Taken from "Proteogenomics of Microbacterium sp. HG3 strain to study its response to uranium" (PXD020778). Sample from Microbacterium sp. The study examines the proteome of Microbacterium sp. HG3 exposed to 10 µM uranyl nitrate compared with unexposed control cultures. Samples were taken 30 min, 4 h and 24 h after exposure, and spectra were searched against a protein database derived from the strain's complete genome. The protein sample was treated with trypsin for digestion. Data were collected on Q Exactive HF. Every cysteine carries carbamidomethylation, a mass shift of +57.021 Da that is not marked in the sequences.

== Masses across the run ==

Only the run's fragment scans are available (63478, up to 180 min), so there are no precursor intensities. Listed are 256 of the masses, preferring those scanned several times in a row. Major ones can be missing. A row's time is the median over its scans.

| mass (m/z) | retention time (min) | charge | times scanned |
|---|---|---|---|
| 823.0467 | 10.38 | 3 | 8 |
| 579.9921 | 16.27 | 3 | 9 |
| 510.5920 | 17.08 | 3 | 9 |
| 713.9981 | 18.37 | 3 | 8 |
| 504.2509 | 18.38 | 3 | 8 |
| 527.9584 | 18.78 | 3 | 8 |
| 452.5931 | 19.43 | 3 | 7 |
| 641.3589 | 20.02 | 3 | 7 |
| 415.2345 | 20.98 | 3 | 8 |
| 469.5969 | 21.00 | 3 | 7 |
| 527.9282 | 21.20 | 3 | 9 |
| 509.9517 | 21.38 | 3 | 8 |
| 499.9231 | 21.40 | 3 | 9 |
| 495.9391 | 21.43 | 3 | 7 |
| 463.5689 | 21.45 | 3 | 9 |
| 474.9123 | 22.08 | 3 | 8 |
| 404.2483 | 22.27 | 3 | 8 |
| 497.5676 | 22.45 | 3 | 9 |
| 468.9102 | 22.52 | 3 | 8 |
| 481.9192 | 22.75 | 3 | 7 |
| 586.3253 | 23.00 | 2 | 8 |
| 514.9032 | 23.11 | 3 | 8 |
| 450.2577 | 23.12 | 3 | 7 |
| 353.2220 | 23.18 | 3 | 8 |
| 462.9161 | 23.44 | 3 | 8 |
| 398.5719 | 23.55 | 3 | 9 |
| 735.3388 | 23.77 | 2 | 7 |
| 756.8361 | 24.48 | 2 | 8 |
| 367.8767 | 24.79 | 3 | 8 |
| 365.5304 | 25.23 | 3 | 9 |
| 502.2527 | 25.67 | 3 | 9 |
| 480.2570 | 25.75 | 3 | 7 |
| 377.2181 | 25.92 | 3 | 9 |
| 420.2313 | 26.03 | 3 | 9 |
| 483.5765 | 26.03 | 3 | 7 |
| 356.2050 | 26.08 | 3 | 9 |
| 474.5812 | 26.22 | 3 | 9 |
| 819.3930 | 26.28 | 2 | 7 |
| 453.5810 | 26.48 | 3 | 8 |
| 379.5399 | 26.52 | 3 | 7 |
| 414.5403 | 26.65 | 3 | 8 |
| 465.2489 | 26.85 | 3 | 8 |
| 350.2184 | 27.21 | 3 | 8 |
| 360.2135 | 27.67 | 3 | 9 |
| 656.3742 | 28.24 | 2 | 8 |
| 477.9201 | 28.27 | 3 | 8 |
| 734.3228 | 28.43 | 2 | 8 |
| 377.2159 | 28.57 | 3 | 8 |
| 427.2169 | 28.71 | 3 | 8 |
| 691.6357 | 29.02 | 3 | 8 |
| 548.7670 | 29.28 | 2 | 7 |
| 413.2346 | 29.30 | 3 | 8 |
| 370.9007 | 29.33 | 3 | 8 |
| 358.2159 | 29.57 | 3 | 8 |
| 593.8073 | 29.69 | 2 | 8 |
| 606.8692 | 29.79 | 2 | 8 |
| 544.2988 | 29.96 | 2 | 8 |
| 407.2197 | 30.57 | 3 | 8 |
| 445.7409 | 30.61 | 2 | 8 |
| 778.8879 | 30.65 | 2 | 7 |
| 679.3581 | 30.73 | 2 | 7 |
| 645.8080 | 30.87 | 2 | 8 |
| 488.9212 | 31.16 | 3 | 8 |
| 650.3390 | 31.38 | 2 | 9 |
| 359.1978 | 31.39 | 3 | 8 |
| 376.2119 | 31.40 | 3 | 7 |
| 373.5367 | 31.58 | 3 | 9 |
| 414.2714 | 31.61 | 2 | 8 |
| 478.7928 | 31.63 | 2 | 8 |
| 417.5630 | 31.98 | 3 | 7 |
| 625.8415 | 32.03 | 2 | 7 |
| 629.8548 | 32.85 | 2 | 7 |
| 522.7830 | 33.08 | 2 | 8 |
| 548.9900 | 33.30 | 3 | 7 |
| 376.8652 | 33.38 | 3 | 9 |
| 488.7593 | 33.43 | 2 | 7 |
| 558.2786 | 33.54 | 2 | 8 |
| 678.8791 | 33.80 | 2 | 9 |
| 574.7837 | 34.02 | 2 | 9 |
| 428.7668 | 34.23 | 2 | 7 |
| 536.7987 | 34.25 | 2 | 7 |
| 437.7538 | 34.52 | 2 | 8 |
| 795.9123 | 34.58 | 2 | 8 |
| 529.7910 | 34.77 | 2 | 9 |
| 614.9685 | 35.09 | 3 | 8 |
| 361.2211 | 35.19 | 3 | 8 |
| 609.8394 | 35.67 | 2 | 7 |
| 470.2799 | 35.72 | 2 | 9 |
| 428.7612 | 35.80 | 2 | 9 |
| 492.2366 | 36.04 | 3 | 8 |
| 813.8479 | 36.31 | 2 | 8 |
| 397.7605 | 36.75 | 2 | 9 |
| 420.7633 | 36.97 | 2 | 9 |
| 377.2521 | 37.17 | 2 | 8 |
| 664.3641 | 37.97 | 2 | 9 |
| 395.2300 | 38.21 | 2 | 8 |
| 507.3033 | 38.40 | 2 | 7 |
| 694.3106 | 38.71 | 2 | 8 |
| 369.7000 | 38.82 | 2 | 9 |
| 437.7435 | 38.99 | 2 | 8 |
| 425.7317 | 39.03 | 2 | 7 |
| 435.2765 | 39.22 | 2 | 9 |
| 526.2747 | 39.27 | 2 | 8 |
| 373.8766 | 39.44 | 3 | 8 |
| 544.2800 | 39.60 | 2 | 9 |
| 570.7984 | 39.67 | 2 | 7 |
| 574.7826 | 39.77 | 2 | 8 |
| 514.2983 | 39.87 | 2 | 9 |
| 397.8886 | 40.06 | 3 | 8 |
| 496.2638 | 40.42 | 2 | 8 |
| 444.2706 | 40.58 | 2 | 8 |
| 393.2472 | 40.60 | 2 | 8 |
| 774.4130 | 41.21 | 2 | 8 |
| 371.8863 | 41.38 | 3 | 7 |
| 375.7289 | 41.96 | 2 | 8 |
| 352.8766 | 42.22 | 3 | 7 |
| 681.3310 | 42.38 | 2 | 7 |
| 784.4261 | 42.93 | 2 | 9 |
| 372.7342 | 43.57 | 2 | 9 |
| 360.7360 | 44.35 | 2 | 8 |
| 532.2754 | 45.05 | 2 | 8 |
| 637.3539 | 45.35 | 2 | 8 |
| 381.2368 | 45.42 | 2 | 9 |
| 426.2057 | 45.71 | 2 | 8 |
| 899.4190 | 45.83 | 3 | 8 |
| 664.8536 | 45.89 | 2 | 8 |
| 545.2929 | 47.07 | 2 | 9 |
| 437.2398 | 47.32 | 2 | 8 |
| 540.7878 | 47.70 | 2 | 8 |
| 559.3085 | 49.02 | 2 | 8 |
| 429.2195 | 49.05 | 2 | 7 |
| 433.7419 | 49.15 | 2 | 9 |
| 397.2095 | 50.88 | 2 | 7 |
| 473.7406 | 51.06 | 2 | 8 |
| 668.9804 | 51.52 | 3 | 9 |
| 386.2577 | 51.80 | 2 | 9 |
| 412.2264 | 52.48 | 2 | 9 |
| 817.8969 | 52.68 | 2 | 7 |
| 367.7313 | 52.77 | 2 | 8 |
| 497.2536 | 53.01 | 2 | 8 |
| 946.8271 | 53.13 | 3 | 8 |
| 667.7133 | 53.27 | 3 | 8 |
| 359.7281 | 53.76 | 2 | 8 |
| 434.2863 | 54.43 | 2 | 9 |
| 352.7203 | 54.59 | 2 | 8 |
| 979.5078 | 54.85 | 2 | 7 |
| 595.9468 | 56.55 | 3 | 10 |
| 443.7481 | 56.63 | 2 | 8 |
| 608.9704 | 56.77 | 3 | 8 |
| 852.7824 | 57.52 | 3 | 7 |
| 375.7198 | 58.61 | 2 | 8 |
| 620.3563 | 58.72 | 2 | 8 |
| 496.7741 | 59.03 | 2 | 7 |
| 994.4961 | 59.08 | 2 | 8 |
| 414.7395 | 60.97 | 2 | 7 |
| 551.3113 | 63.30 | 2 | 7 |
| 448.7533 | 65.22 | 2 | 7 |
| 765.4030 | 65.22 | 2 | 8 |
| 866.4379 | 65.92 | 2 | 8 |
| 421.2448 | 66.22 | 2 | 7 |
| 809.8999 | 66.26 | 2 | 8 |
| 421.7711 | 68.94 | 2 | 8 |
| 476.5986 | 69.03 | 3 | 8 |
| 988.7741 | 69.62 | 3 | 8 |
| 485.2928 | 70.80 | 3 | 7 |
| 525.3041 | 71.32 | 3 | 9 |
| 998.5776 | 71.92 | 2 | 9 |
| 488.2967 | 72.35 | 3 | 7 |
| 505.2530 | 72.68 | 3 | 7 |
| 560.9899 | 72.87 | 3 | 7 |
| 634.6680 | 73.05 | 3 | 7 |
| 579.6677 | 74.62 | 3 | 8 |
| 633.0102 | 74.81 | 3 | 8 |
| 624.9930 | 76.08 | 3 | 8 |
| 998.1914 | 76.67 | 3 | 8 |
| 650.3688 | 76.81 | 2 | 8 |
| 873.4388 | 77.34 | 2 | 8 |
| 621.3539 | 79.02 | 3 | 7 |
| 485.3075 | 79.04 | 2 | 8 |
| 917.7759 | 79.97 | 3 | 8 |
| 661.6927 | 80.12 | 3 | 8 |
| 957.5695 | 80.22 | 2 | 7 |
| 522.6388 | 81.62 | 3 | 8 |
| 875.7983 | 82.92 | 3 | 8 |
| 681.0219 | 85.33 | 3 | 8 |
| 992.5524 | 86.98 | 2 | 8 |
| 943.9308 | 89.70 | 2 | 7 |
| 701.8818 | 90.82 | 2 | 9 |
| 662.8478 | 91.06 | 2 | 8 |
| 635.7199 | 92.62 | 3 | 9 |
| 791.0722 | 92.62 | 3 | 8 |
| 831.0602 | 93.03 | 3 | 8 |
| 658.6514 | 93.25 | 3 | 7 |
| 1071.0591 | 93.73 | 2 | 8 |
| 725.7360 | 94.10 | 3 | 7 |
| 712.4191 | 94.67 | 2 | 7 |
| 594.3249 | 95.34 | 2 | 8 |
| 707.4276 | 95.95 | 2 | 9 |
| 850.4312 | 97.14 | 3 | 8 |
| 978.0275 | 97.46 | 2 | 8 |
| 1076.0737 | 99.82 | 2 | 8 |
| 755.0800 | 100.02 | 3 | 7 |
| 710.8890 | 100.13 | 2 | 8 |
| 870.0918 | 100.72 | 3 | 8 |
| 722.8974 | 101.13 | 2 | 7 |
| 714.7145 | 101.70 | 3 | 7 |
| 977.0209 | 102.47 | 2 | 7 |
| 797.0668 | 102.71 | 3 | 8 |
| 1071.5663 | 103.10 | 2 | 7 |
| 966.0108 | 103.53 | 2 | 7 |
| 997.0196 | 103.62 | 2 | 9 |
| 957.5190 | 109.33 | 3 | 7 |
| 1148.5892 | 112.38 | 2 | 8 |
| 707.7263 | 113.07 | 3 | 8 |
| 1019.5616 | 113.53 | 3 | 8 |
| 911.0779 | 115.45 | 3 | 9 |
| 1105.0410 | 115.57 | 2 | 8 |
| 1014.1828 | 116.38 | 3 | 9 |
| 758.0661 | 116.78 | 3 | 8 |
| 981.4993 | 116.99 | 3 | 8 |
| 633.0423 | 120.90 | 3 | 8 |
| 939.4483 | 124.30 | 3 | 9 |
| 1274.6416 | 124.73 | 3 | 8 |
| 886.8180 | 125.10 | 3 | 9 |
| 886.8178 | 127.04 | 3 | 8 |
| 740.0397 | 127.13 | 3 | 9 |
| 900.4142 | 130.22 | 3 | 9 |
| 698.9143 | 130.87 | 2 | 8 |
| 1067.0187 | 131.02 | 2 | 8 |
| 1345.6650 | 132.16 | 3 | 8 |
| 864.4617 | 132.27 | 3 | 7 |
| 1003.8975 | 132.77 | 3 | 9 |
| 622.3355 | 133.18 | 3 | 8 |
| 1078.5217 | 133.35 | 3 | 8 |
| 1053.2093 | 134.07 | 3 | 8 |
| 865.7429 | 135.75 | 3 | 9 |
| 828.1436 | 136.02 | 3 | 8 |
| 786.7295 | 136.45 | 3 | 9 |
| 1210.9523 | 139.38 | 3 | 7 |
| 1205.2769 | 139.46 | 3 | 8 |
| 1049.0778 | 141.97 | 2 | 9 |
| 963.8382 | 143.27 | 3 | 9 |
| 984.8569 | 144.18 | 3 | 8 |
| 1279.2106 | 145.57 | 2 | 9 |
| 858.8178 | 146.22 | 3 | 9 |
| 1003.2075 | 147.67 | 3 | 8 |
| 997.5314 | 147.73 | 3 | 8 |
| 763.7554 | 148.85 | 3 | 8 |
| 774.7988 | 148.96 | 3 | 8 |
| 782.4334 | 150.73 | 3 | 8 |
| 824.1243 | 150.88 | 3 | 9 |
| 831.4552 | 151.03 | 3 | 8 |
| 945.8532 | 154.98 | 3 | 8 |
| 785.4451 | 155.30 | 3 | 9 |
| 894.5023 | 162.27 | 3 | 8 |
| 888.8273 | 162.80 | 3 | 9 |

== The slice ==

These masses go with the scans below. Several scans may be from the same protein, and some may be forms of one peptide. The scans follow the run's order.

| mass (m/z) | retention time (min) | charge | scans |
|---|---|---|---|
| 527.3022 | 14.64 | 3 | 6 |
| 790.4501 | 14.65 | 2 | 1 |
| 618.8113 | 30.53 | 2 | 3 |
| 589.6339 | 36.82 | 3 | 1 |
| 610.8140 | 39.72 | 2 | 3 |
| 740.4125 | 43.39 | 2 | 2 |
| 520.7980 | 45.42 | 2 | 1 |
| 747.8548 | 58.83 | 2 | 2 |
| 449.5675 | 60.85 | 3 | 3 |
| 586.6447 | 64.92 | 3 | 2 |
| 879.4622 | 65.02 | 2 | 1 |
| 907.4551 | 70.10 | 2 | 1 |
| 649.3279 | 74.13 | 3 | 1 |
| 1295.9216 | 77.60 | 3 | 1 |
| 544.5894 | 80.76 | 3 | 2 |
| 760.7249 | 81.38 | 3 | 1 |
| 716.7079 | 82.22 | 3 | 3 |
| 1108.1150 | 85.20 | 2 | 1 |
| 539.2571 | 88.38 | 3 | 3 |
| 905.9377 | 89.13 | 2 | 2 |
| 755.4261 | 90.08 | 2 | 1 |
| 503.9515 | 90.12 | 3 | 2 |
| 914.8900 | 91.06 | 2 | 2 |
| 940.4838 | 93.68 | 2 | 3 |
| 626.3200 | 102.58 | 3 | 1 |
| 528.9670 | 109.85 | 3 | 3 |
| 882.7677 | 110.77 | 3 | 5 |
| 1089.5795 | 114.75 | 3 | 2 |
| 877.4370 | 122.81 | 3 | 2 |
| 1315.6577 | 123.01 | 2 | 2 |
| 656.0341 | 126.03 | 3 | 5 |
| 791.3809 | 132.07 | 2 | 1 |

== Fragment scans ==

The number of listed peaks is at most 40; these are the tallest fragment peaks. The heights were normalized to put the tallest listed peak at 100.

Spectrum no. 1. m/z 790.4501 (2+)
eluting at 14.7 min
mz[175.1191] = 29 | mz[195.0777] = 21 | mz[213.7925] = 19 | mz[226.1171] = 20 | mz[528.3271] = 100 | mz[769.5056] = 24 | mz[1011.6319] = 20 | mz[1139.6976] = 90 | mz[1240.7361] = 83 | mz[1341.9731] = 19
Candidates, best first:
* NPQTGAEIKIPAGKR (confidence 0.90)
Ions assigned: 175.12 is y1, 195.08 is b2-NH3, 226.12 is int(PQ), 528.33 is y5, 769.51 is y7, 1011.63 is y9, 1139.70 is y11, 1240.74 is y12

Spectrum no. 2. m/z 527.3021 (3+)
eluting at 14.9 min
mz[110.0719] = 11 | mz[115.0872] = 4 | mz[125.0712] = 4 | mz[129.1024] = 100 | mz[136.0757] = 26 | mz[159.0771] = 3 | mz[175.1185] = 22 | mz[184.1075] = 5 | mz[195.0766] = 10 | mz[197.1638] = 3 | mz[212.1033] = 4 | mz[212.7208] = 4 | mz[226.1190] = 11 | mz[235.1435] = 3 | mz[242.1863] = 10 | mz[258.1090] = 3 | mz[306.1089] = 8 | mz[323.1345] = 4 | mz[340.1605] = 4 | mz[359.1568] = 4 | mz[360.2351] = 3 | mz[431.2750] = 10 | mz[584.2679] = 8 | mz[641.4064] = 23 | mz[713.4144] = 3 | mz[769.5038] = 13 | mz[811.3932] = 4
Candidates, best first:
* NPQTGAEIKIPAGKR (confidence 0.99)
Ions assigned: 175.12 is y1, 184.11 is a2, 195.08 is b2-NH3, 212.10 is b2, 226.12 is int(PAG), 258.11 is int(GAE), 323.13 is b3-NH3, 340.16 is b3, 359.16 is int(TGAE), 360.24 is y3, 431.28 is y4, 584.27 is int(PQTGAE), 641.41 is y6, 769.50 is y7, 811.39 is b8

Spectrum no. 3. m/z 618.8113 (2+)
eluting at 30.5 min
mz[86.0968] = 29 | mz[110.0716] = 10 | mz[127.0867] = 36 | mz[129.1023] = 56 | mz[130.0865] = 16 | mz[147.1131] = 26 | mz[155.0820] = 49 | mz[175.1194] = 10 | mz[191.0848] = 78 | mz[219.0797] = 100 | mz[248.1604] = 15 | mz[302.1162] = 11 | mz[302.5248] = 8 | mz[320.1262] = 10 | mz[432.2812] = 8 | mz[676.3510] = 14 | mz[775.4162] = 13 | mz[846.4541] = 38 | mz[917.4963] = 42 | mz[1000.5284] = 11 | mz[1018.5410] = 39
Candidates, best first:
* M(+15.99)ATAAVDELATK (confidence 0.99)
Ions assigned: 86.10 is imm L/I, 129.10 is y1-H2O, 130.09 is y1-NH3, 147.11 is y1, 155.08 is b2-CH4SO, 191.08 is a2, 219.08 is b2, 248.16 is y2, 302.12 is b3-H2O, 320.13 is b3, 432.28 is y4, 676.35 is y6, 775.42 is y7, 846.45 is y8, 917.50 is y9, 1000.53 is y10-H2O, 1018.54 is y10

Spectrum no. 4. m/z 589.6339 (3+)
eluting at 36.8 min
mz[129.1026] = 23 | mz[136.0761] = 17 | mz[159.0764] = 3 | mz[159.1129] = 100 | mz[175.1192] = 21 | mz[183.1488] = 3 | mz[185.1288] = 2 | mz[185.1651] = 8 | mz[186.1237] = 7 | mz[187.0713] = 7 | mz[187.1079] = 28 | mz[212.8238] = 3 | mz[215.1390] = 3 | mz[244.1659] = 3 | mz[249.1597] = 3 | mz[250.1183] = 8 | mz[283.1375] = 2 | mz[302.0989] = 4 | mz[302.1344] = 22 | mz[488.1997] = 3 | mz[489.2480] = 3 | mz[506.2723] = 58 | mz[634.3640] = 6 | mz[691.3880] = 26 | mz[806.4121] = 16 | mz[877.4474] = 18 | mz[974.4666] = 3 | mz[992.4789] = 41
Candidates, best first: no reliable match

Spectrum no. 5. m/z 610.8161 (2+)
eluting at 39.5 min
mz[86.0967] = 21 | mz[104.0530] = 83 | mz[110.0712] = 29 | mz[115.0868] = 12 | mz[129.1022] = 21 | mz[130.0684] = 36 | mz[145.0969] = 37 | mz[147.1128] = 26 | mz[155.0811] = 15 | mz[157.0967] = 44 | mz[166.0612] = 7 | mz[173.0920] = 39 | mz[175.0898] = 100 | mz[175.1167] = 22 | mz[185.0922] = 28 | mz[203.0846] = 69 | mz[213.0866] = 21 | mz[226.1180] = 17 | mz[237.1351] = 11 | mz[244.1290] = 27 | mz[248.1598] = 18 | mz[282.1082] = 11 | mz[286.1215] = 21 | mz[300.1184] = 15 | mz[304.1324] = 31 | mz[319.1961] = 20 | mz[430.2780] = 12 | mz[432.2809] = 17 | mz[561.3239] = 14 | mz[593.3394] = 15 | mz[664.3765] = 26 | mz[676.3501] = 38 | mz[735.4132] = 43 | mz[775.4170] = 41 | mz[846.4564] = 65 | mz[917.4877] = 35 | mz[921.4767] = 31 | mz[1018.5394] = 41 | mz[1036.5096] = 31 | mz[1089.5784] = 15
Against scan 3, this peptide measures about 15.99 Da lighter. Shared peaks include scan 3's y1, y2, y4, y6, y7, y8, y9 and y10. Moved by the same mass: scan 3's b2 to 203.08, b3 to 304.13.
Candidates, best first:
* MATAAVDELATK (confidence 0.99)
Ions assigned: 86.10 is imm L/I, 104.05 is imm M, 129.10 is y1-H2O, 145.10 is int(AT-CO), 147.11 is y1, 155.08 is int(AT-H2O), 173.09 is int(AT), 175.09 is a2, 203.08 is b2, 226.12 is int(ATA-H2O), 244.13 is int(ATA), 248.16 is y2, 286.12 is b3-H2O, 304.13 is b3, 319.20 is y3, 432.28 is y4, 561.32 is y5, 676.35 is y6, 775.42 is y7, 846.46 is y8, 917.49 is y9, 1018.54 is y10, 1089.58 is y11

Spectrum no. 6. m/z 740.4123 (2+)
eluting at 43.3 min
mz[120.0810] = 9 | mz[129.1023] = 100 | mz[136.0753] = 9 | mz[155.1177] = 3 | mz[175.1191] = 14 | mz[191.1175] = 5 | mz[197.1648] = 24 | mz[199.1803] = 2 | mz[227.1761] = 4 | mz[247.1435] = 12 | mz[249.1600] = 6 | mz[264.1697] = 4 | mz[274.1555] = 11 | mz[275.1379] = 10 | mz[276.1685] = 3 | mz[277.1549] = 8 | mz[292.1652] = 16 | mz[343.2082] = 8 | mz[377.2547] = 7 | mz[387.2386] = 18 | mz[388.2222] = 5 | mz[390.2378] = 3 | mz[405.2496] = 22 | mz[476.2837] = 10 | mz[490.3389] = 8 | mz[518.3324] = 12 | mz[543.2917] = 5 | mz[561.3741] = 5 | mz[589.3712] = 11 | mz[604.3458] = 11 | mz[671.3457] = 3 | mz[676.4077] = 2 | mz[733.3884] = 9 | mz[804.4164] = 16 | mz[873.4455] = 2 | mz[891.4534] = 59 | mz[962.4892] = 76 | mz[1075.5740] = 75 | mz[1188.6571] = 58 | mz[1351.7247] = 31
Candidates, best first:
* KYILASAEQSLTR (confidence 0.85)
* KYLLASAEQSLTR (confidence 0.10)
Leucine and isoleucine cannot be told apart here.
Ions assigned under the best match: 136.08 is imm Y, 175.12 is y1, 199.18 is int(IL-CO), 227.18 is int(IL), 249.16 is int(YI-CO), 264.17 is a2, 274.16 is b2-H2O, 275.14 is b2-NH3, 276.17 is y2, 277.15 is int(YI), 292.17 is b2, 377.25 is a3, 387.24 is b3-H2O, 388.22 is b3-NH3, 390.24 is int(YIL), 405.25 is b3, 476.28 is y4, 490.34 is a4, 518.33 is b4, 561.37 is a5, 589.37 is b5, 604.35 is y5, 676.41 is b6, 733.39 is y6, 804.42 is y7, 873.45 is y8-H2O, 891.45 is y8, 962.49 is y9, 1075.57 is y10, 1188.66 is y11, 1351.72 is y12

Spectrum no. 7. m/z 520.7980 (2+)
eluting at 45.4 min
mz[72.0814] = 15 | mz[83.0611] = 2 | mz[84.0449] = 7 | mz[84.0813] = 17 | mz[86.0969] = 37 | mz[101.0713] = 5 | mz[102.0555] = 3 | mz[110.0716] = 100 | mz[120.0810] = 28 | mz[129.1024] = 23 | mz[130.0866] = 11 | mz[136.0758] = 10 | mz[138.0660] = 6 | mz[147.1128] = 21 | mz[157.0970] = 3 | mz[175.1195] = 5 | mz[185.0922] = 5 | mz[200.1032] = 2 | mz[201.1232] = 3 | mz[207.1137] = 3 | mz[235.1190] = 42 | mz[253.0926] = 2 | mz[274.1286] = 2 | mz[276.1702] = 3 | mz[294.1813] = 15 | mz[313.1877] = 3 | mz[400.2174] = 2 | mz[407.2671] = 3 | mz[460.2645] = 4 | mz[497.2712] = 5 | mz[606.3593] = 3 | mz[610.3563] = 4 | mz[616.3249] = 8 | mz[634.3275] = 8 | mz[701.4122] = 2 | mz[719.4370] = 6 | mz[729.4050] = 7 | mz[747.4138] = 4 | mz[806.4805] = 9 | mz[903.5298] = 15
Candidates, best first:
* HPSLAQIFK (confidence 0.99)
Ions assigned: 84.04 is imm Q-NH3, 84.08 is imm K-NH3, 86.10 is imm L/I, 101.07 is imm Q, 110.07 is imm H, 120.08 is imm F, 129.10 is y1-H2O, 130.09 is y1-NH3, 147.11 is y1, 157.10 is int(PS-CO), 185.09 is int(PS), 200.10 is int(AQ), 201.12 is int(SL), 235.12 is b2, 276.17 is y2-H2O, 294.18 is y2, 313.19 is int(LAQ), 400.22 is int(SLAQ), 407.27 is y3, 497.27 is int(PSLAQ), 606.36 is y5, 610.36 is int(PSLAQI), 616.32 is b6-H2O, 634.33 is b6, 719.44 is y6, 729.41 is b7-H2O, 747.41 is b7, 806.48 is y7, 903.53 is y8

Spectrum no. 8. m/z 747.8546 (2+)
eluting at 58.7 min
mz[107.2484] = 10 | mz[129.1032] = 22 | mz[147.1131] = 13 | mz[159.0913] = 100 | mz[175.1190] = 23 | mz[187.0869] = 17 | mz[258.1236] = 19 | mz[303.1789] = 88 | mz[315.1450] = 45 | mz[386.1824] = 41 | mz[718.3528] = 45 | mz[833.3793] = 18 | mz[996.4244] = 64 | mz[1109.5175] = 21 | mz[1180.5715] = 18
Candidates, best first:
* GAWALYDGTAADQR (confidence 0.99)
Ions assigned: 159.09 is imm W, 175.12 is y1, 258.12 is int(AW), 303.18 is y2, 315.15 is b3, 386.18 is b4, 718.35 is y7, 833.38 is y8, 996.42 is y9, 1109.52 is y10, 1180.57 is y11

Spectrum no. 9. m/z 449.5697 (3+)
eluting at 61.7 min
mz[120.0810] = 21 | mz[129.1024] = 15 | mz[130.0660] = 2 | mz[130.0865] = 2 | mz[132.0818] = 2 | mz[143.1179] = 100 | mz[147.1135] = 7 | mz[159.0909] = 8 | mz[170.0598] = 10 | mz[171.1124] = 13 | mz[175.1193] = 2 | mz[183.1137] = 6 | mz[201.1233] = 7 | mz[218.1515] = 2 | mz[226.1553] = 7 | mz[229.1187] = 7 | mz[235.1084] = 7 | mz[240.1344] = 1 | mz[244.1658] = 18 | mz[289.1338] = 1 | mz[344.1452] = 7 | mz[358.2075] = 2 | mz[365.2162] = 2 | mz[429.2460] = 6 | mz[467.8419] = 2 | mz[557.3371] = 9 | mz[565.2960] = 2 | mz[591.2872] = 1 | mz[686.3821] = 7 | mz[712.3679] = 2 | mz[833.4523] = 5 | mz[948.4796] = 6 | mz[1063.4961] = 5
Candidates, best first:
* GLLDDFEKANPK (confidence 0.99)
Ions assigned: 120.08 is imm F, 129.10 is y1-H2O, 130.09 is y1-NH3, 143.12 is a2, 147.11 is y1, 171.11 is b2, 201.12 is int(LD-CO), 226.16 is y2-H2O, 229.12 is int(LD), 244.17 is y2, 344.15 is int(LDD), 358.21 is y3, 429.25 is y4, 557.34 is y5, 686.38 is y6, 833.45 is y7, 948.48 is y8, 1063.50 is y9

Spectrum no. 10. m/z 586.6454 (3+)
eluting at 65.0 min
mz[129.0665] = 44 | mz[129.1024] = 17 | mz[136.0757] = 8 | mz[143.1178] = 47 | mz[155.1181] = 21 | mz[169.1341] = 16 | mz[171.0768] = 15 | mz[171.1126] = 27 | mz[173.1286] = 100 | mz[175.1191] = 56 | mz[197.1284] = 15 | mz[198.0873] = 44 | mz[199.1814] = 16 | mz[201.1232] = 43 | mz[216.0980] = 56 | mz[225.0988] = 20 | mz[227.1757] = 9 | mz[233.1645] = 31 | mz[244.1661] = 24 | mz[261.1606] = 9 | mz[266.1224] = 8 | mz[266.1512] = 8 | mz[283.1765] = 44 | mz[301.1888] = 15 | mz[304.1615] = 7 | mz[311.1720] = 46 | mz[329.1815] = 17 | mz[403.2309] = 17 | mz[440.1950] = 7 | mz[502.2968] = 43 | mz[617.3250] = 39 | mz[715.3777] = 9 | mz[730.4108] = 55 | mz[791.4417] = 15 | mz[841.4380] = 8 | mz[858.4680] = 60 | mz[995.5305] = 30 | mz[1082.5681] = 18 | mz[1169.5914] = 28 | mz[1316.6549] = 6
Candidates, best first:
* GASILFSSHQLDVVER (confidence 0.99)
Ions assigned: 129.07 is b2, 173.13 is int(SI-CO), 175.12 is y1, 198.09 is b3-H2O, 199.18 is int(IL-CO), 201.12 is int(SI), 216.10 is b3, 225.10 is int(SH), 227.18 is int(IL), 233.16 is int(LF-CO), 261.16 is int(LF), 266.12 is int(HQ), 301.19 is a4, 304.16 is y2, 311.17 is b4-H2O, 329.18 is b4, 403.23 is y3, 502.30 is y4, 617.33 is y5, 715.38 is y12²⁺, 730.41 is y6, 841.44 is y7-NH3, 858.47 is y7, 995.53 is y8, 1082.57 is y9, 1169.59 is y10, 1316.65 is y11

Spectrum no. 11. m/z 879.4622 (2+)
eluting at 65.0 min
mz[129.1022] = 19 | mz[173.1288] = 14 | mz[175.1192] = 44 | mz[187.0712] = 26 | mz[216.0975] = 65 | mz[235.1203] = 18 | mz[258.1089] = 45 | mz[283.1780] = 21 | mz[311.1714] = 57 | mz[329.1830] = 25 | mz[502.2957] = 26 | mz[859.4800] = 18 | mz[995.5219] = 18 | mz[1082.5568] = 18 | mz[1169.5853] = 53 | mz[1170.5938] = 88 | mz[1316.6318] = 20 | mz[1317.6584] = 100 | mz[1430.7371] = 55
The same neutral mass as scan 10, in a different charge state and at about the same time. Recurring here: scan 10's b3, b4, y1, y4, y8, y9 and y10.
Candidates, best first:
* GASILFSSHQLDVVER (confidence 0.90)
Ions assigned: 175.12 is y1, 216.10 is b3, 311.17 is b4-H2O, 329.18 is b4, 502.30 is y4, 995.52 is y8, 1082.56 is y9, 1169.59 is y10

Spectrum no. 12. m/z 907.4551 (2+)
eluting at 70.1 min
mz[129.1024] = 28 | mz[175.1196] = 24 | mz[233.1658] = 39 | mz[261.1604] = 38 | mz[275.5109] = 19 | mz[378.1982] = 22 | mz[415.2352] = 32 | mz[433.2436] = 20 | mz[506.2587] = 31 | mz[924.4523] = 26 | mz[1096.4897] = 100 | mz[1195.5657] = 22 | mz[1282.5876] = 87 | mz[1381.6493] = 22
Candidates, best first:
* FLATVSVGDVSMTGAGSSK (confidence 0.90)
Ions assigned: 129.10 is y1-H2O, 233.17 is a2, 261.16 is b2, 378.20 is y4, 415.24 is b4-H2O, 433.24 is b4, 506.26 is y6, 924.45 is y10, 1096.49 is y12, 1195.57 is y13, 1282.59 is y14, 1381.65 is y15

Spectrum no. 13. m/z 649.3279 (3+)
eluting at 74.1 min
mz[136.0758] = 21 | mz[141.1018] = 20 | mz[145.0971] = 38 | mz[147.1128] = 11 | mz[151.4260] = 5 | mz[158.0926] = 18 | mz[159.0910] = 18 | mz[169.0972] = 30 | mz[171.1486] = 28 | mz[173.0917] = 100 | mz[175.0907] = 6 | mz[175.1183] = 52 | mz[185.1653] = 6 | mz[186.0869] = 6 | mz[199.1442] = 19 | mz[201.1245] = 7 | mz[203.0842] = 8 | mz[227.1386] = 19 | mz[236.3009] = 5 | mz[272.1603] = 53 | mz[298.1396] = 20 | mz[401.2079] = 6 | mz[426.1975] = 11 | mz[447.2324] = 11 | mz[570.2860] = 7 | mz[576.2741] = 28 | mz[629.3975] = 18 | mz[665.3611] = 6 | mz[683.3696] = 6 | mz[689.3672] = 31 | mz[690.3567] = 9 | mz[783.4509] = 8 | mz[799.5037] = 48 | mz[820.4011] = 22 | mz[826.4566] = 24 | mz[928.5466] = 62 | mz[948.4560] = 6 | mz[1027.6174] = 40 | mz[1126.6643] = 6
Candidates, best first:
* QSTTIGIPAEQMIESANR (confidence 0.90)
Ions assigned: 158.09 is y1-NH3, 175.12 is y1, 298.14 is int(PAE), 426.20 is int(PAEQ), 447.23 is y4, 570.29 is b6-H2O, 576.27 is y5, 683.37 is b7-H2O, 689.37 is y6, 820.40 is y7, 948.46 is y8
Likely co-fragmented peptide: TAVVEGLAQAIVK/2 at m/z 649.89, with 147.11 is y1, 173.09 is b2, 272.16 is b3, 629.40 is y6, 799.50 is y8, 928.55 is y9, 1027.62 is y10

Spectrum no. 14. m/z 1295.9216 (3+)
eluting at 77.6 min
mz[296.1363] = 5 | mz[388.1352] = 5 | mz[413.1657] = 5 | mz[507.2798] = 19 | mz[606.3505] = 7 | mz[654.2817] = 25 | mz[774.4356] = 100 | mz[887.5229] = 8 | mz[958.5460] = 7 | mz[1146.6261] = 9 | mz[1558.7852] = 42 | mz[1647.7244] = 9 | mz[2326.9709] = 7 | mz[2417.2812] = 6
Candidates, best first:
* SHAKDDPEYDEFLVEEEYEPDAETSAIPAVGTTTK with an M+2 precursor (confidence 0.90)
Ions assigned: 296.14 is b3, 388.14 is int(EEE), 413.17 is int(EPDA), 507.28 is y5, 606.35 is y6, 654.28 is b6, 774.44 is y8, 887.52 is y9, 958.55 is y10, 1146.63 is y12, 1558.79 is y16

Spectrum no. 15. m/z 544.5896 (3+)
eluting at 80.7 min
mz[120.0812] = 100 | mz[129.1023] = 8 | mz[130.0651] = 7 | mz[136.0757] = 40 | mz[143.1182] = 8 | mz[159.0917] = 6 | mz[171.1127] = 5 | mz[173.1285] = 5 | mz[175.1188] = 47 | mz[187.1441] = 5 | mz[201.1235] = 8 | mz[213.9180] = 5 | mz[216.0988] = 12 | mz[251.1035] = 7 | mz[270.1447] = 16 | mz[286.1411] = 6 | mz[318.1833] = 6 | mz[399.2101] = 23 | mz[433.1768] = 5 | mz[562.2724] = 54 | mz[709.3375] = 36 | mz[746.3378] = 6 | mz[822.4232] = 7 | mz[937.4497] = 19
Candidates, best first:
* M(+15.99)GLDYVDIFYSHR (confidence 0.80)
* MSVDYVDIFYSHR (confidence 0.10)
More than one sequence is compatible with the scan.
Ions assigned under the best match: 120.08 is imm F, 136.08 is imm Y, 143.12 is int(GL-CO), 171.11 is int(GL), 175.12 is y1, 251.10 is int(YS), 286.14 is int(GLD), 399.21 is y3, 433.18 is b4, 562.27 is y4, 709.34 is y5, 746.34 is b7-CH4SO, 822.42 is y6, 937.45 is y7

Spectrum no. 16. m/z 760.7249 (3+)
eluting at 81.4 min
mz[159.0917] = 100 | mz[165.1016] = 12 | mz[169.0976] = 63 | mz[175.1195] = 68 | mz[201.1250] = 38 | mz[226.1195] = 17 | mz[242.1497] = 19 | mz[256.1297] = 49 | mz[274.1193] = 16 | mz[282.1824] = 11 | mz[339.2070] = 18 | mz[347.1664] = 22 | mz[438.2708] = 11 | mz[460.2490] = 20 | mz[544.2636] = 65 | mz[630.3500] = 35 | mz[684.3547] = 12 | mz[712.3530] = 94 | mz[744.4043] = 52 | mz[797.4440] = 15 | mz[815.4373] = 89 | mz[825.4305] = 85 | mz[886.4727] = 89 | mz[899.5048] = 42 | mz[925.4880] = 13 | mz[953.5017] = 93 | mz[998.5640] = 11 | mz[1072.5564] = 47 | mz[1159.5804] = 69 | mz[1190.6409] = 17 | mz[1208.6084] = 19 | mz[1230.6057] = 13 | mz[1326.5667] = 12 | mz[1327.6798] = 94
Candidates, best first:
* SRWNPAIQPASWAANGLLGDR (confidence 0.99)
Ions assigned: 159.09 is imm W, 169.10 is int(PA), 175.12 is y1, 226.12 is int(QP), 242.15 is int(IQ), 256.13 is int(PAS), 274.12 is int(SW), 282.18 is int(PAI), 347.17 is y3, 460.25 is y4, 544.26 is b4, 630.35 is y6, 684.35 is a6, 712.35 is b6, 744.40 is y7, 797.44 is a7, 815.44 is y8, 825.43 is b7, 886.47 is y9, 953.50 is b8, 1072.56 is y10, 1159.58 is y11, 1208.61 is b11, 1230.61 is y12, 1327.68 is y13

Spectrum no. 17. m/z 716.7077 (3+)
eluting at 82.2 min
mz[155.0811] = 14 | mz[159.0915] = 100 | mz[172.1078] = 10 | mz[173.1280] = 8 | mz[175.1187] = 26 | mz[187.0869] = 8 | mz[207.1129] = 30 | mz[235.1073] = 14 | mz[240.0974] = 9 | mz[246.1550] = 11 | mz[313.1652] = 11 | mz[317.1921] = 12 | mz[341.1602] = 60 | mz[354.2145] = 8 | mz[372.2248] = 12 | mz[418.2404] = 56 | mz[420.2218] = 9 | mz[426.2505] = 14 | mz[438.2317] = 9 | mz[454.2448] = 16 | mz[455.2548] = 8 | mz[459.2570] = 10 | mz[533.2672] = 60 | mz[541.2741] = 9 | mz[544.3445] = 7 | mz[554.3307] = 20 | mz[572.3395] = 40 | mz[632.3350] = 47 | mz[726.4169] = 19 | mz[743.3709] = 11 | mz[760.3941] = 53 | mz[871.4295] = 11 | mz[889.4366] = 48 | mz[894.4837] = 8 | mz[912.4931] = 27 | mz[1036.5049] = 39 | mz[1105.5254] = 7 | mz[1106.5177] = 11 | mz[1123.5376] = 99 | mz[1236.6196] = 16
Candidates, best first:
* GSKVSIPGWISFEQVDTAAR (confidence 0.99)
Ions assigned: 155.08 is int(PG), 159.09 is imm W, 175.12 is y1, 207.11 is int(SF-CO), 235.11 is int(SF), 246.16 is y2, 317.19 is y3, 341.16 is int(PGW), 354.21 is b4-H2O, 372.22 is b4, 418.24 is y4, 454.24 is int(IPGW), 459.26 is b5, 533.27 is y5, 541.27 is int(PGWIS), 544.34 is a6, 554.33 is b6-H2O, 572.34 is b6, 632.34 is y6, 726.42 is b8, 743.37 is y7-NH3, 760.39 is y7, 871.43 is y8-H2O, 889.44 is y8, 894.48 is b9-H2O, 912.49 is b9, 1036.50 is y9, 1105.53 is y10-H2O, 1106.52 is y10-NH3, 1123.54 is y10, 1236.62 is y11

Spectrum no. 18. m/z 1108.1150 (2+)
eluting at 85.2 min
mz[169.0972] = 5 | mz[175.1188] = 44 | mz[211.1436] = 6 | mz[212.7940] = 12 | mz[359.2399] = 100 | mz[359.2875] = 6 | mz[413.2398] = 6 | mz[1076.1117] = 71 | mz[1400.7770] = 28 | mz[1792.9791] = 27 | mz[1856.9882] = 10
Candidates, best first:
* LVEAVM(+15.99)RPSTTLNTIVDALR (confidence 0.60)
* none of these (confidence 0.40)
Ions assigned: 175.12 is y1, 359.24 is y3, 413.24 is b4, 1076.11 is parent-CH4SO²⁺, 1400.78 is y13, 1792.98 is b17-CH4SO, 1856.99 is b17

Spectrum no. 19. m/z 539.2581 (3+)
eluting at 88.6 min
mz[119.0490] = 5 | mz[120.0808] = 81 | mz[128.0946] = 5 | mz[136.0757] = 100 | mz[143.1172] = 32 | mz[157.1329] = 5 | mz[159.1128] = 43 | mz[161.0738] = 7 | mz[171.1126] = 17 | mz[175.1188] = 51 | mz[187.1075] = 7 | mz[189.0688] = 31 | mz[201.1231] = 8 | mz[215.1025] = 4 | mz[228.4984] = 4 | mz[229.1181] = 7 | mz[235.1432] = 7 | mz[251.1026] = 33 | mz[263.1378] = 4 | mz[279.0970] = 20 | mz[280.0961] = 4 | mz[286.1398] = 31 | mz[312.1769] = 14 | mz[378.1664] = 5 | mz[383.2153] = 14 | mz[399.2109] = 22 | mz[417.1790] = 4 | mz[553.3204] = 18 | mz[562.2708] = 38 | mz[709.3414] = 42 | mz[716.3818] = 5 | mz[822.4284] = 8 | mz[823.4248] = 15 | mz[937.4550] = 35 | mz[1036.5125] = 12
Candidates, best first:
* MGLDYVDIFYSHR (confidence 0.99)
Ions assigned: 120.08 is imm F, 136.08 is imm Y, 143.12 is int(GL-CO), 161.07 is a2, 171.11 is int(GL), 175.12 is y1, 187.11 is int(VD-CO), 189.07 is b2, 201.12 is int(LD-CO), 215.10 is int(VD), 229.12 is int(LD), 235.14 is int(YV-CO), 251.10 is int(YS), 263.14 is int(YV), 279.10 is int(DY), 286.14 is int(GLD), 312.18 is y2, 378.17 is int(DYV), 399.21 is y3, 417.18 is b4, 562.27 is y4, 709.34 is y5, 822.43 is y6, 937.46 is y7, 1036.51 is y8

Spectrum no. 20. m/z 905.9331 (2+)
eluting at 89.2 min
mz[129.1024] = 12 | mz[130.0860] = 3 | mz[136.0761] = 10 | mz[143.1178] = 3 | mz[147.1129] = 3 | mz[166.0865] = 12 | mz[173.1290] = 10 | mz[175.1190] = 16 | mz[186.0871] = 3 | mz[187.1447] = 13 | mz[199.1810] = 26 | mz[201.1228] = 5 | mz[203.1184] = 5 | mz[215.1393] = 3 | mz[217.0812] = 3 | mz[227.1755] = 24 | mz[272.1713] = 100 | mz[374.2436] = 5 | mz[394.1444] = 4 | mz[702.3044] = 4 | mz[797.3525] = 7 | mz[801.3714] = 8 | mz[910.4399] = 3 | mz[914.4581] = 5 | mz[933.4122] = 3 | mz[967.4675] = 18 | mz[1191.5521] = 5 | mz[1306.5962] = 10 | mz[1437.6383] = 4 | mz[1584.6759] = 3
Candidates, best first:
* LIFMDGGYIVEEGDPR (confidence 0.90)
Ions assigned: 136.08 is imm Y, 175.12 is y1, 199.18 is a2, 227.18 is b2, 272.17 is y2, 374.24 is b3, 394.14 is int(FMD), 702.30 is y6, 801.37 is y7, 914.46 is y8, 1306.60 is y12, 1437.64 is y13

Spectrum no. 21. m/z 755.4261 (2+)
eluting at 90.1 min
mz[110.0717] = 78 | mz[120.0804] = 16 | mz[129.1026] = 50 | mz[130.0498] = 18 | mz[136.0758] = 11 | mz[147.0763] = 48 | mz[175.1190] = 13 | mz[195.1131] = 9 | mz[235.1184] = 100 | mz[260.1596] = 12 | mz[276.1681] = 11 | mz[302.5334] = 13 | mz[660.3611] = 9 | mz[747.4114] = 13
Candidates, best first:
* HPSLAQIFKEVIQ (confidence 0.90)
Ions assigned: 110.07 is imm H, 120.08 is imm F, 130.05 is y1-NH3, 147.08 is y1, 235.12 is b2, 260.16 is y2, 276.17 is int(FK), 747.41 is b7

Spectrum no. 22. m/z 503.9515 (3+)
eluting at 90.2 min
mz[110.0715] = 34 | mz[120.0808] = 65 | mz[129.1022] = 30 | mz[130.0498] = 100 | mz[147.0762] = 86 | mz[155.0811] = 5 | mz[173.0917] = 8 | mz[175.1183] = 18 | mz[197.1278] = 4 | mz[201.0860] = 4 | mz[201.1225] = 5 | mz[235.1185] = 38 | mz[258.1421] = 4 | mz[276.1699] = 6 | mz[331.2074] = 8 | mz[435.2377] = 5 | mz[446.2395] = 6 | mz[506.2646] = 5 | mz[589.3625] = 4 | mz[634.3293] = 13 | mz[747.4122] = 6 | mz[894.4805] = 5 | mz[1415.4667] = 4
The same neutral mass as scan 21, in a different charge state and at about the same time. Recurring here: scan 21's b2, b7 and y1.
Candidates, best first:
* HPSLAQIFKEVIQ (confidence 0.99)
Ions assigned: 110.07 is imm H, 120.08 is imm F, 130.05 is y1-NH3, 147.08 is y1, 201.12 is int(SL), 235.12 is b2, 258.14 is int(KE), 276.17 is int(FK), 435.24 is b4, 634.33 is b6, 747.41 is b7, 894.48 is b8

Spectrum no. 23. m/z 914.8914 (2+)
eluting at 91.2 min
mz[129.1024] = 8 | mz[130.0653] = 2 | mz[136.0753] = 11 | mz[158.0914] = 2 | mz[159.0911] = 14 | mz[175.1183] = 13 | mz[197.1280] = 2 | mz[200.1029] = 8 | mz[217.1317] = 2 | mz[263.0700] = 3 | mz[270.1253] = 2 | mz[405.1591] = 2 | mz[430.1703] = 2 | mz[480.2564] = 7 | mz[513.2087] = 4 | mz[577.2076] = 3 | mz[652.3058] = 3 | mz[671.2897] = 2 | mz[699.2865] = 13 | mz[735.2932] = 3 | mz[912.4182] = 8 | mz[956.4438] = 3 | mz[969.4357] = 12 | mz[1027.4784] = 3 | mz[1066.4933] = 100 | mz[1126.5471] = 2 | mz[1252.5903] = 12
Candidates, best first:
* AGWDM(+15.99)WPGPYGDFASR (confidence 0.99)
Ions assigned: 136.08 is imm Y, 158.09 is y1-NH3, 159.09 is imm W, 175.12 is y1, 263.07 is int(DM(+15.99)), 430.17 is b4, 480.26 is y4, 513.21 is b5-CH4SO, 577.21 is b5, 652.31 is y6, 699.29 is b6-CH4SO, 912.42 is y8, 969.44 is y9, 1066.49 is y10

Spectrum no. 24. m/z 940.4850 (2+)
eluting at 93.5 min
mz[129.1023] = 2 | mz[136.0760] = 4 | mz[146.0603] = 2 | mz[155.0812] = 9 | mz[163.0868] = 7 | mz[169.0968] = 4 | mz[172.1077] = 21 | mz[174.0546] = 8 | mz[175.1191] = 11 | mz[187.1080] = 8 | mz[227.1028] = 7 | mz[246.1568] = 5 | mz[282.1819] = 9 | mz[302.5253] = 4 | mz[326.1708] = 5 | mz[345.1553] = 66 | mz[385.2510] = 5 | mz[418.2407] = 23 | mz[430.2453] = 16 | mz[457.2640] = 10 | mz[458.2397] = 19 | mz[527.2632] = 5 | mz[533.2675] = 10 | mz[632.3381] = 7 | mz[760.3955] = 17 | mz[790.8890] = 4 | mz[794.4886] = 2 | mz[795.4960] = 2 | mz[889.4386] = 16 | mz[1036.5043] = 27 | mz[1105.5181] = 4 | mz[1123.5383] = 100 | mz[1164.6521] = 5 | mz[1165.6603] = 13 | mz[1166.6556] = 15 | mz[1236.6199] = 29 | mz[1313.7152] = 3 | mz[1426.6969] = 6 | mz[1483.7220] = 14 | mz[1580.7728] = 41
Relative to scan 17, this peptide measures about 268.15 Da lighter. Recurring here: scan 17's y4, y5, y6, y7, y8, y9, y10 and y11.
Candidates, best first:
* VSIPGW(+3.99)ISFEQVDTAAR (confidence 0.90)
Ions assigned: 155.08 is int(PG), 169.10 is b2-H2O, 175.12 is y1, 187.11 is b2, 246.16 is y2, 282.18 is b3-H2O, 345.16 is int(PGW(+3.99)), 418.24 is y4, 458.24 is int(IPGW(+3.99)), 533.27 is y5, 632.34 is y6, 760.40 is y7, 790.89 is y14²⁺, 889.44 is y8, 1036.50 is y9, 1105.52 is y10-H2O, 1123.54 is y10, 1236.62 is y11, 1426.70 is y12, 1483.72 is y13, 1580.77 is y14

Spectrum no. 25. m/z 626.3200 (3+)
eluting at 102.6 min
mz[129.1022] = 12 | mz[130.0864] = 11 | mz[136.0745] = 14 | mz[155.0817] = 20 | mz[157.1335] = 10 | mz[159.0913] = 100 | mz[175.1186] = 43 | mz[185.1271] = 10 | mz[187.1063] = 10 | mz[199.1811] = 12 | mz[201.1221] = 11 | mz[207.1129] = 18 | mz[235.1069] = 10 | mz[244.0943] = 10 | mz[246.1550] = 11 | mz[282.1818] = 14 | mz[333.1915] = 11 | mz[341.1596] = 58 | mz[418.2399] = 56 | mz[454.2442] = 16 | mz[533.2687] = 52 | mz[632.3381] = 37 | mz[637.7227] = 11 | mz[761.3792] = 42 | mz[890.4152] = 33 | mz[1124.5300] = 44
Against scan 24, this peptide measures about 3.02 Da lighter. The peaks in common include that scan's b2, y1, y2, y4, y5 and y6.
Candidates, best first:
* VSIPGWISFEQ(+0.98)VDTAAR (confidence 0.99)
Ions assigned: 155.08 is int(PG), 159.09 is imm W, 175.12 is y1, 187.11 is b2, 201.12 is int(SI), 207.11 is int(SF-CO), 235.11 is int(SF), 246.16 is y2, 282.18 is b3-H2O, 341.16 is int(PGW), 418.24 is y4, 454.24 is int(IPGW), 533.27 is y5, 632.34 is y6, 761.38 is y7, 890.42 is y8, 1124.53 is y10

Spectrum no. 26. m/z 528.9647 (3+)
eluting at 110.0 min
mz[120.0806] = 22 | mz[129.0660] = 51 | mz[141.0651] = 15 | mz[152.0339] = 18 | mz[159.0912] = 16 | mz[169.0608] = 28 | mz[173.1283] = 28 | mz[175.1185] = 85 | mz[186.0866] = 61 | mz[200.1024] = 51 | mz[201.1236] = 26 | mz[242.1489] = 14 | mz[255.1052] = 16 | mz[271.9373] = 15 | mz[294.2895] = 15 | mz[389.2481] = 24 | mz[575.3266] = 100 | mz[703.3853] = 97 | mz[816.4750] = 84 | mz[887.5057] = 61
Candidates, best first:
* GQSLAQLALQWTLR (confidence 0.99)
Ions assigned: 159.09 is imm W, 169.06 is b2-NH3, 173.13 is int(SL-CO), 175.12 is y1, 186.09 is b2, 200.10 is int(AQ), 201.12 is int(SL), 242.15 is int(QL), 255.11 is b3-H2O, 389.25 is y3, 575.33 is y4, 703.39 is y5, 816.48 is y6, 887.51 is y7

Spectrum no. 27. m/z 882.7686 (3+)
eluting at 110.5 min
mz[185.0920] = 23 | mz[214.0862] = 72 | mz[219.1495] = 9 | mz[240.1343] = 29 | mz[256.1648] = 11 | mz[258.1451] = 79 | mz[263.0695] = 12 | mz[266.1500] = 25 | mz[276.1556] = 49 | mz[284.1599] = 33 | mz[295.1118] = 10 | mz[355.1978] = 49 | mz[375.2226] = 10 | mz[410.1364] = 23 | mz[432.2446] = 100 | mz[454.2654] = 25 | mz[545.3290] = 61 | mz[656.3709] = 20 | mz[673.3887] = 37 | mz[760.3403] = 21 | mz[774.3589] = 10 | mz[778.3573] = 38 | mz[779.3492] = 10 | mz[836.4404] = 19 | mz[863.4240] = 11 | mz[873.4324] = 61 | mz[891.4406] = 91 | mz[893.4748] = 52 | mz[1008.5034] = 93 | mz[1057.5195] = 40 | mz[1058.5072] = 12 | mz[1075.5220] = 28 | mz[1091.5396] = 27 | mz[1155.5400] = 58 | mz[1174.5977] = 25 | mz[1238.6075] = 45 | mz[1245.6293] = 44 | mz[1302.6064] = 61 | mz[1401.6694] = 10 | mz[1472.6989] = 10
Candidates, best first:
* VGTFGGMQIPSVAVFM(+15.99)DGYQLGVEK (confidence 0.99)
Ions assigned: 185.09 is int(PS), 240.13 is b3-H2O, 258.15 is b3, 263.07 is int(M(+15.99)D), 266.15 is int(PSV-H2O), 276.16 is y2, 284.16 is int(PSV), 295.11 is int(FM(+15.99)), 355.20 is int(PSVA), 375.22 is y3, 410.14 is int(FM(+15.99)D), 432.24 is y4, 454.27 is int(PSVAV), 545.33 is y5, 656.37 is y6-NH3, 673.39 is y6, 760.34 is b8-H2O, 778.36 is b8, 836.44 is y7, 873.43 is b9-H2O, 891.44 is b9, 893.47 is y8, 1008.50 is y9, 1057.52 is b11-H2O, 1058.51 is b11-NH3, 1075.52 is b11, 1091.54 is y10-CH4SO, 1155.54 is y10, 1174.60 is b12, 1238.61 is y11-CH4SO, 1245.63 is b13, 1302.61 is y11, 1401.67 is y12, 1472.70 is y13

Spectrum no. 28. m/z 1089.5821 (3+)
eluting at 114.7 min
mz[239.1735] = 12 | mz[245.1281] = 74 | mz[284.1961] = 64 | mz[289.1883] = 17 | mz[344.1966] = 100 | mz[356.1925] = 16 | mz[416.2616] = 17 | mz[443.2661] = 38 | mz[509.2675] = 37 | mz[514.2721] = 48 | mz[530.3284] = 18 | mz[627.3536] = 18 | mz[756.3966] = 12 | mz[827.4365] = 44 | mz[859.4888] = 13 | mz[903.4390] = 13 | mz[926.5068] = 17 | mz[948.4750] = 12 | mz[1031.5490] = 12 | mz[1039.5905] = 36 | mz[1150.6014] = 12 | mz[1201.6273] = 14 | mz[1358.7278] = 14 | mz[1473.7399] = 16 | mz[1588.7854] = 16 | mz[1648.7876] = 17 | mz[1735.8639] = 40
Candidates, best first:
* VAIANGYDVVIANSRGPETLADLVAELGPNAR with an M+1 precursor (confidence 0.50)
* VAIAN(+0.98)GYDVVIANSRGPETLADLVAELGPNAR (confidence 0.05)
* none of these (confidence 0.45)
A deamidated peptide is hard to tell from a heavier isotope of the unmodified one.
Ions assigned under the best match: 284.20 is b3, 356.19 is int(IANG), 509.27 is b6-NH3, 514.27 is y5, 627.35 is y6, 756.40 is y7, 827.44 is y8, 926.51 is y9, 1031.55 is y20-H2O²⁺, 1039.59 is y10

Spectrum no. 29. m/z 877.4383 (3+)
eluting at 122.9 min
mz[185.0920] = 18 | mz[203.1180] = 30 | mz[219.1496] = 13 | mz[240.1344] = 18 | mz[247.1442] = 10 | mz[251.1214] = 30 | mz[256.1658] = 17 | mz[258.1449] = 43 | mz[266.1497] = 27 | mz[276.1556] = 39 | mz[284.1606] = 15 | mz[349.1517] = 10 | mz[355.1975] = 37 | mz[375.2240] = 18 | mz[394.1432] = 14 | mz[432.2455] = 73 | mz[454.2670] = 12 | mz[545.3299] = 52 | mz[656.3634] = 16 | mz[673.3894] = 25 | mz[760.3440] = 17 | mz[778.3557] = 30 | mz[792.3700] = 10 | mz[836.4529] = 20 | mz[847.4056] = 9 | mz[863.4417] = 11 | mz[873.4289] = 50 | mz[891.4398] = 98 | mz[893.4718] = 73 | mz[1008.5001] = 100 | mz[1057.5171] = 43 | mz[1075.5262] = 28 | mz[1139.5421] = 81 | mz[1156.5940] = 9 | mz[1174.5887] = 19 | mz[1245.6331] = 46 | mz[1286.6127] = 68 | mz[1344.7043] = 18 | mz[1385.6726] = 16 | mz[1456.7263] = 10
Relative to scan 27, this peptide measures about 15.99 Da lighter. Recurring here: that scan's y2, y3, y4, y5, y6, y7, y8 and y9. Shifted by that mass: scan 27's y10 to 1139.54, y11 to 1286.61, y12 to 1385.67, y13 to 1456.73.
Candidates, best first:
* VGTFGGMQIPSVAVFMDGYQLGVEK (confidence 0.99)
Ions assigned: 185.09 is int(PS), 219.15 is int(VF-CO), 240.13 is b3-H2O, 247.14 is int(VF), 258.14 is b3, 266.15 is int(PSV-H2O), 276.16 is y2, 284.16 is int(PSV), 349.15 is int(GYQ), 355.20 is int(PSVA), 375.22 is y3, 394.14 is int(FMD), 432.25 is y4, 454.27 is int(PSVAV), 545.33 is y5, 656.36 is y6-NH3, 673.39 is y6, 760.34 is b8-H2O, 778.36 is b8, 836.45 is y7, 863.44 is a9, 873.43 is b9-H2O, 891.44 is b9, 893.47 is y8, 1008.50 is y9, 1057.52 is b11-H2O, 1075.53 is b11, 1139.54 is y10, 1174.59 is b12, 1245.63 is b13, 1286.61 is y11, 1344.70 is b14, 1385.67 is y12, 1456.73 is y13

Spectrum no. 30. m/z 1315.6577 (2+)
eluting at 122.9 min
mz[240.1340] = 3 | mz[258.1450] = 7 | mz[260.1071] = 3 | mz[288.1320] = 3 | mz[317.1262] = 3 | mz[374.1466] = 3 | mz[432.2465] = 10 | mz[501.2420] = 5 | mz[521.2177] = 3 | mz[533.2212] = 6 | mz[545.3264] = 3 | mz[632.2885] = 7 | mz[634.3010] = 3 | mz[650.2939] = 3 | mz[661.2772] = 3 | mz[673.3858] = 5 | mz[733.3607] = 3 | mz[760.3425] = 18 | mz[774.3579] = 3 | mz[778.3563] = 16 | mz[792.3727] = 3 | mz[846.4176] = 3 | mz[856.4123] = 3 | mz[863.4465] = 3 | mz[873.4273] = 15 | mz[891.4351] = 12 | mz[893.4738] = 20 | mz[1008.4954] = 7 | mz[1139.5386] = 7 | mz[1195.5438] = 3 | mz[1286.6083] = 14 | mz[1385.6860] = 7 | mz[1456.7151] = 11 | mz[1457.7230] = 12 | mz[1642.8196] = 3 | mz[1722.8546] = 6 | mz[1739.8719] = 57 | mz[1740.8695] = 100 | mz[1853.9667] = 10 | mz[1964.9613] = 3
Same neutral mass as scan 29, in a different charge state and at about the same time. Shared peaks include that scan's y5, y6, y8, y9, y10, y11, y12 and y13.
Candidates, best first:
* VGTFGGMQIPSVAVFMDGYQLGVEK (confidence 0.99)
Ions assigned: 240.13 is b3-H2O, 258.15 is b3, 260.11 is int(MQ), 317.13 is int(GMQ), 374.15 is int(GGMQ), 432.25 is y4, 501.24 is b6-H2O, 545.33 is y5, 632.29 is b7-H2O, 650.29 is b7, 673.39 is y6, 760.34 is b8-H2O, 778.36 is b8, 863.45 is a9, 873.43 is b9-H2O, 891.44 is b9, 893.47 is y8, 1008.50 is y9, 1139.54 is y10, 1286.61 is y11, 1385.69 is y12, 1456.72 is y13, 1457.72 is y13 13C, 1642.82 is y15, 1722.85 is y16-NH3, 1739.87 is y16, 1740.87 is y16 13C

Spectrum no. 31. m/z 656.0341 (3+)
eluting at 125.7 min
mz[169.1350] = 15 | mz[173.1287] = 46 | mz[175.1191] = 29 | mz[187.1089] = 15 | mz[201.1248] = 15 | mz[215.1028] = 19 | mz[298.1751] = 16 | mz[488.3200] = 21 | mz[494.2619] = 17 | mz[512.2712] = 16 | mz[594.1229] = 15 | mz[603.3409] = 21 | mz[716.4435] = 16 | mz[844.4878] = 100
Candidates, best first:
* VDPVTPIAETVGALDTLVR (confidence 0.90)
Ions assigned: 173.13 is int(VT-CO), 175.12 is y1, 187.11 is a2, 201.12 is int(VT), 215.10 is b2, 298.18 is int(PVT), 488.32 is y4, 494.26 is b5-H2O, 512.27 is b5, 603.34 is y5, 844.49 is y8

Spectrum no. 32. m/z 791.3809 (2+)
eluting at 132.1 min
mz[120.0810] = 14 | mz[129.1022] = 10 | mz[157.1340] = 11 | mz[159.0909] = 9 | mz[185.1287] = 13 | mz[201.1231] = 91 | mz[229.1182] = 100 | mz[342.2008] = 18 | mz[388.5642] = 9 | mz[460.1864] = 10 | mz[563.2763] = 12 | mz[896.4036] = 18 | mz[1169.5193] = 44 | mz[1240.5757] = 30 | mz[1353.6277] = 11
Candidates, best first:
* DLLASWDAFWTEK (confidence 0.90)
Ions assigned: 120.08 is imm F, 129.10 is y1-H2O, 157.13 is int(LA-CO), 159.09 is imm W, 185.13 is int(LA), 201.12 is a2, 229.12 is b2, 342.20 is b3, 563.28 is y4, 896.40 is y7, 1169.52 is y9, 1240.58 is y10, 1353.63 is y11

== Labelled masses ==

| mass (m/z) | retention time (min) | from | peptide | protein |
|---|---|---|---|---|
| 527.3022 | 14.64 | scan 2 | NPQTGAEIKIPAGKR | HU family DNA-binding protein (A0ACD4B633) |
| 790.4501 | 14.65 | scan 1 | NPQTGAEIKIPAGKR | HU family DNA-binding protein (A0ACD4B633) |
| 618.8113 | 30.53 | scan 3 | M(+15.99)ATAAVDELATK | - |
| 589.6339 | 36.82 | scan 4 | not assigned | - |
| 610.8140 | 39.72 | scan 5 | MATAAVDELATK | - |
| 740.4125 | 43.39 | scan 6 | KYILASAEQSLTR | mgrA |
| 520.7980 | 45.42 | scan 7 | HPSLAQIFK | ATP-binding cassette domain-containing protein (A0ACD4BAR0) |
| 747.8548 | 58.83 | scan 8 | GAWALYDGTAADQR | - |
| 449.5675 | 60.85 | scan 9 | GLLDDFEKANPK | Sugar ABC transporter substrate-binding protein (A0AAD3ZYM7) |
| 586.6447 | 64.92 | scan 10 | GASILFSSHQLDVVER | ATP-binding cassette domain-containing protein (A0ACD4BAR0) |
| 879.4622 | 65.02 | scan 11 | GASILFSSHQLDVVER | ATP-binding cassette domain-containing protein (A0ACD4BAR0) |
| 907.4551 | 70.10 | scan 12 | FLATVSVGDVSMTGAGSSK | - |
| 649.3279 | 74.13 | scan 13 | QSTTIGIPAEQMIESANR | - |
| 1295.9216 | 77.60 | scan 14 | SHAKDDPEYDEFLVEEEYEPDAETSAIPAVGTTTK with an M+2 precursor | - |
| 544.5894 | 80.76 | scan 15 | M(+15.99)GLDYVDIFYSHR (uncertain) | mgrA, if the peptide is right |
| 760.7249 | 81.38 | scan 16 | SRWNPAIQPASWAANGLLGDR | - |
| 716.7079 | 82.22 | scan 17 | GSKVSIPGWISFEQVDTAAR | HU family DNA-binding protein (A0ACD4B633) |
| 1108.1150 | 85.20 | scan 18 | LVEAVM(+15.99)RPSTTLNTIVDALR (uncertain) | - |
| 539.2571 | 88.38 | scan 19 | MGLDYVDIFYSHR | mgrA |
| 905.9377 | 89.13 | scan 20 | LIFMDGGYIVEEGDPR | - |
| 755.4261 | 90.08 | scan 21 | HPSLAQIFKEVIQ | ATP-binding cassette domain-containing protein (A0ACD4BAR0) |
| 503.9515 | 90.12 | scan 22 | HPSLAQIFKEVIQ | ATP-binding cassette domain-containing protein (A0ACD4BAR0) |
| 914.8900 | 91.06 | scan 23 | AGWDM(+15.99)WPGPYGDFASR | mgrA |
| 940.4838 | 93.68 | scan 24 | VSIPGW(+3.99)ISFEQVDTAAR | HU family DNA-binding protein (A0ACD4B633) |
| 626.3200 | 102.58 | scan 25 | VSIPGWISFEQ(+0.98)VDTAAR | HU family DNA-binding protein (A0ACD4B633) |
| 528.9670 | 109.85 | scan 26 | GQSLAQLALQWTLR | mgrA |
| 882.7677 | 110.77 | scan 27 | VGTFGGMQIPSVAVFM(+15.99)DGYQLGVEK | BMP family ABC transporter substrate-binding protein (A0ACD4B9L2) |
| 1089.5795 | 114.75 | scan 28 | VAIANGYDVVIANSRGPETLADLVAELGPNAR with an M+1 precursor (uncertain) | - |
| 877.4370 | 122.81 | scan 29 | VGTFGGMQIPSVAVFMDGYQLGVEK | BMP family ABC transporter substrate-binding protein (A0ACD4B9L2) |
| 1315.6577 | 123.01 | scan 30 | VGTFGGMQIPSVAVFMDGYQLGVEK | BMP family ABC transporter substrate-binding protein (A0ACD4B9L2) |
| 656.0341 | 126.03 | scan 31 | VDPVTPIAETVGALDTLVR | mgrA |
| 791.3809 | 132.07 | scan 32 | DLLASWDAFWTEK | Sugar ABC transporter substrate-binding protein (A0AAD3ZYM7) |

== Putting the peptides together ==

- Scans 1, 2, 17, 24 and 25: 3 peptides of HU family DNA-binding protein (NMQ05_17290, A0ACD4B633, Microbacterium maritypicum). These scans cover residues 44-63 and 67-81 of its 95 residues.
- Scans 6, 19, 23, 26 and 31: 5 peptides of L-glyceraldehyde 3-phosphate reductase (mgrA, A0AAJ5SLN0, Microbacterium maritypicum). These scans cover residues 113-173 and 287-300 of its 355 residues. Scan 15 may belong here too.
- Scans 7, 10, 11, 21 and 22: 3 peptides of ATP-binding cassette domain-containing protein (NMQ05_16615, A0ACD4BAR0, Microbacterium maritypicum). These scans cover residues 179-194 and 282-294 of its 294 residues.
- Scans 9 and 32: 2 peptides of Sugar ABC transporter substrate-binding protein (F6W70_01485, A0AAD3ZYM7, Microbacterium maritypicum). These scans cover residues 54-65 and 418-430 of its 436 residues.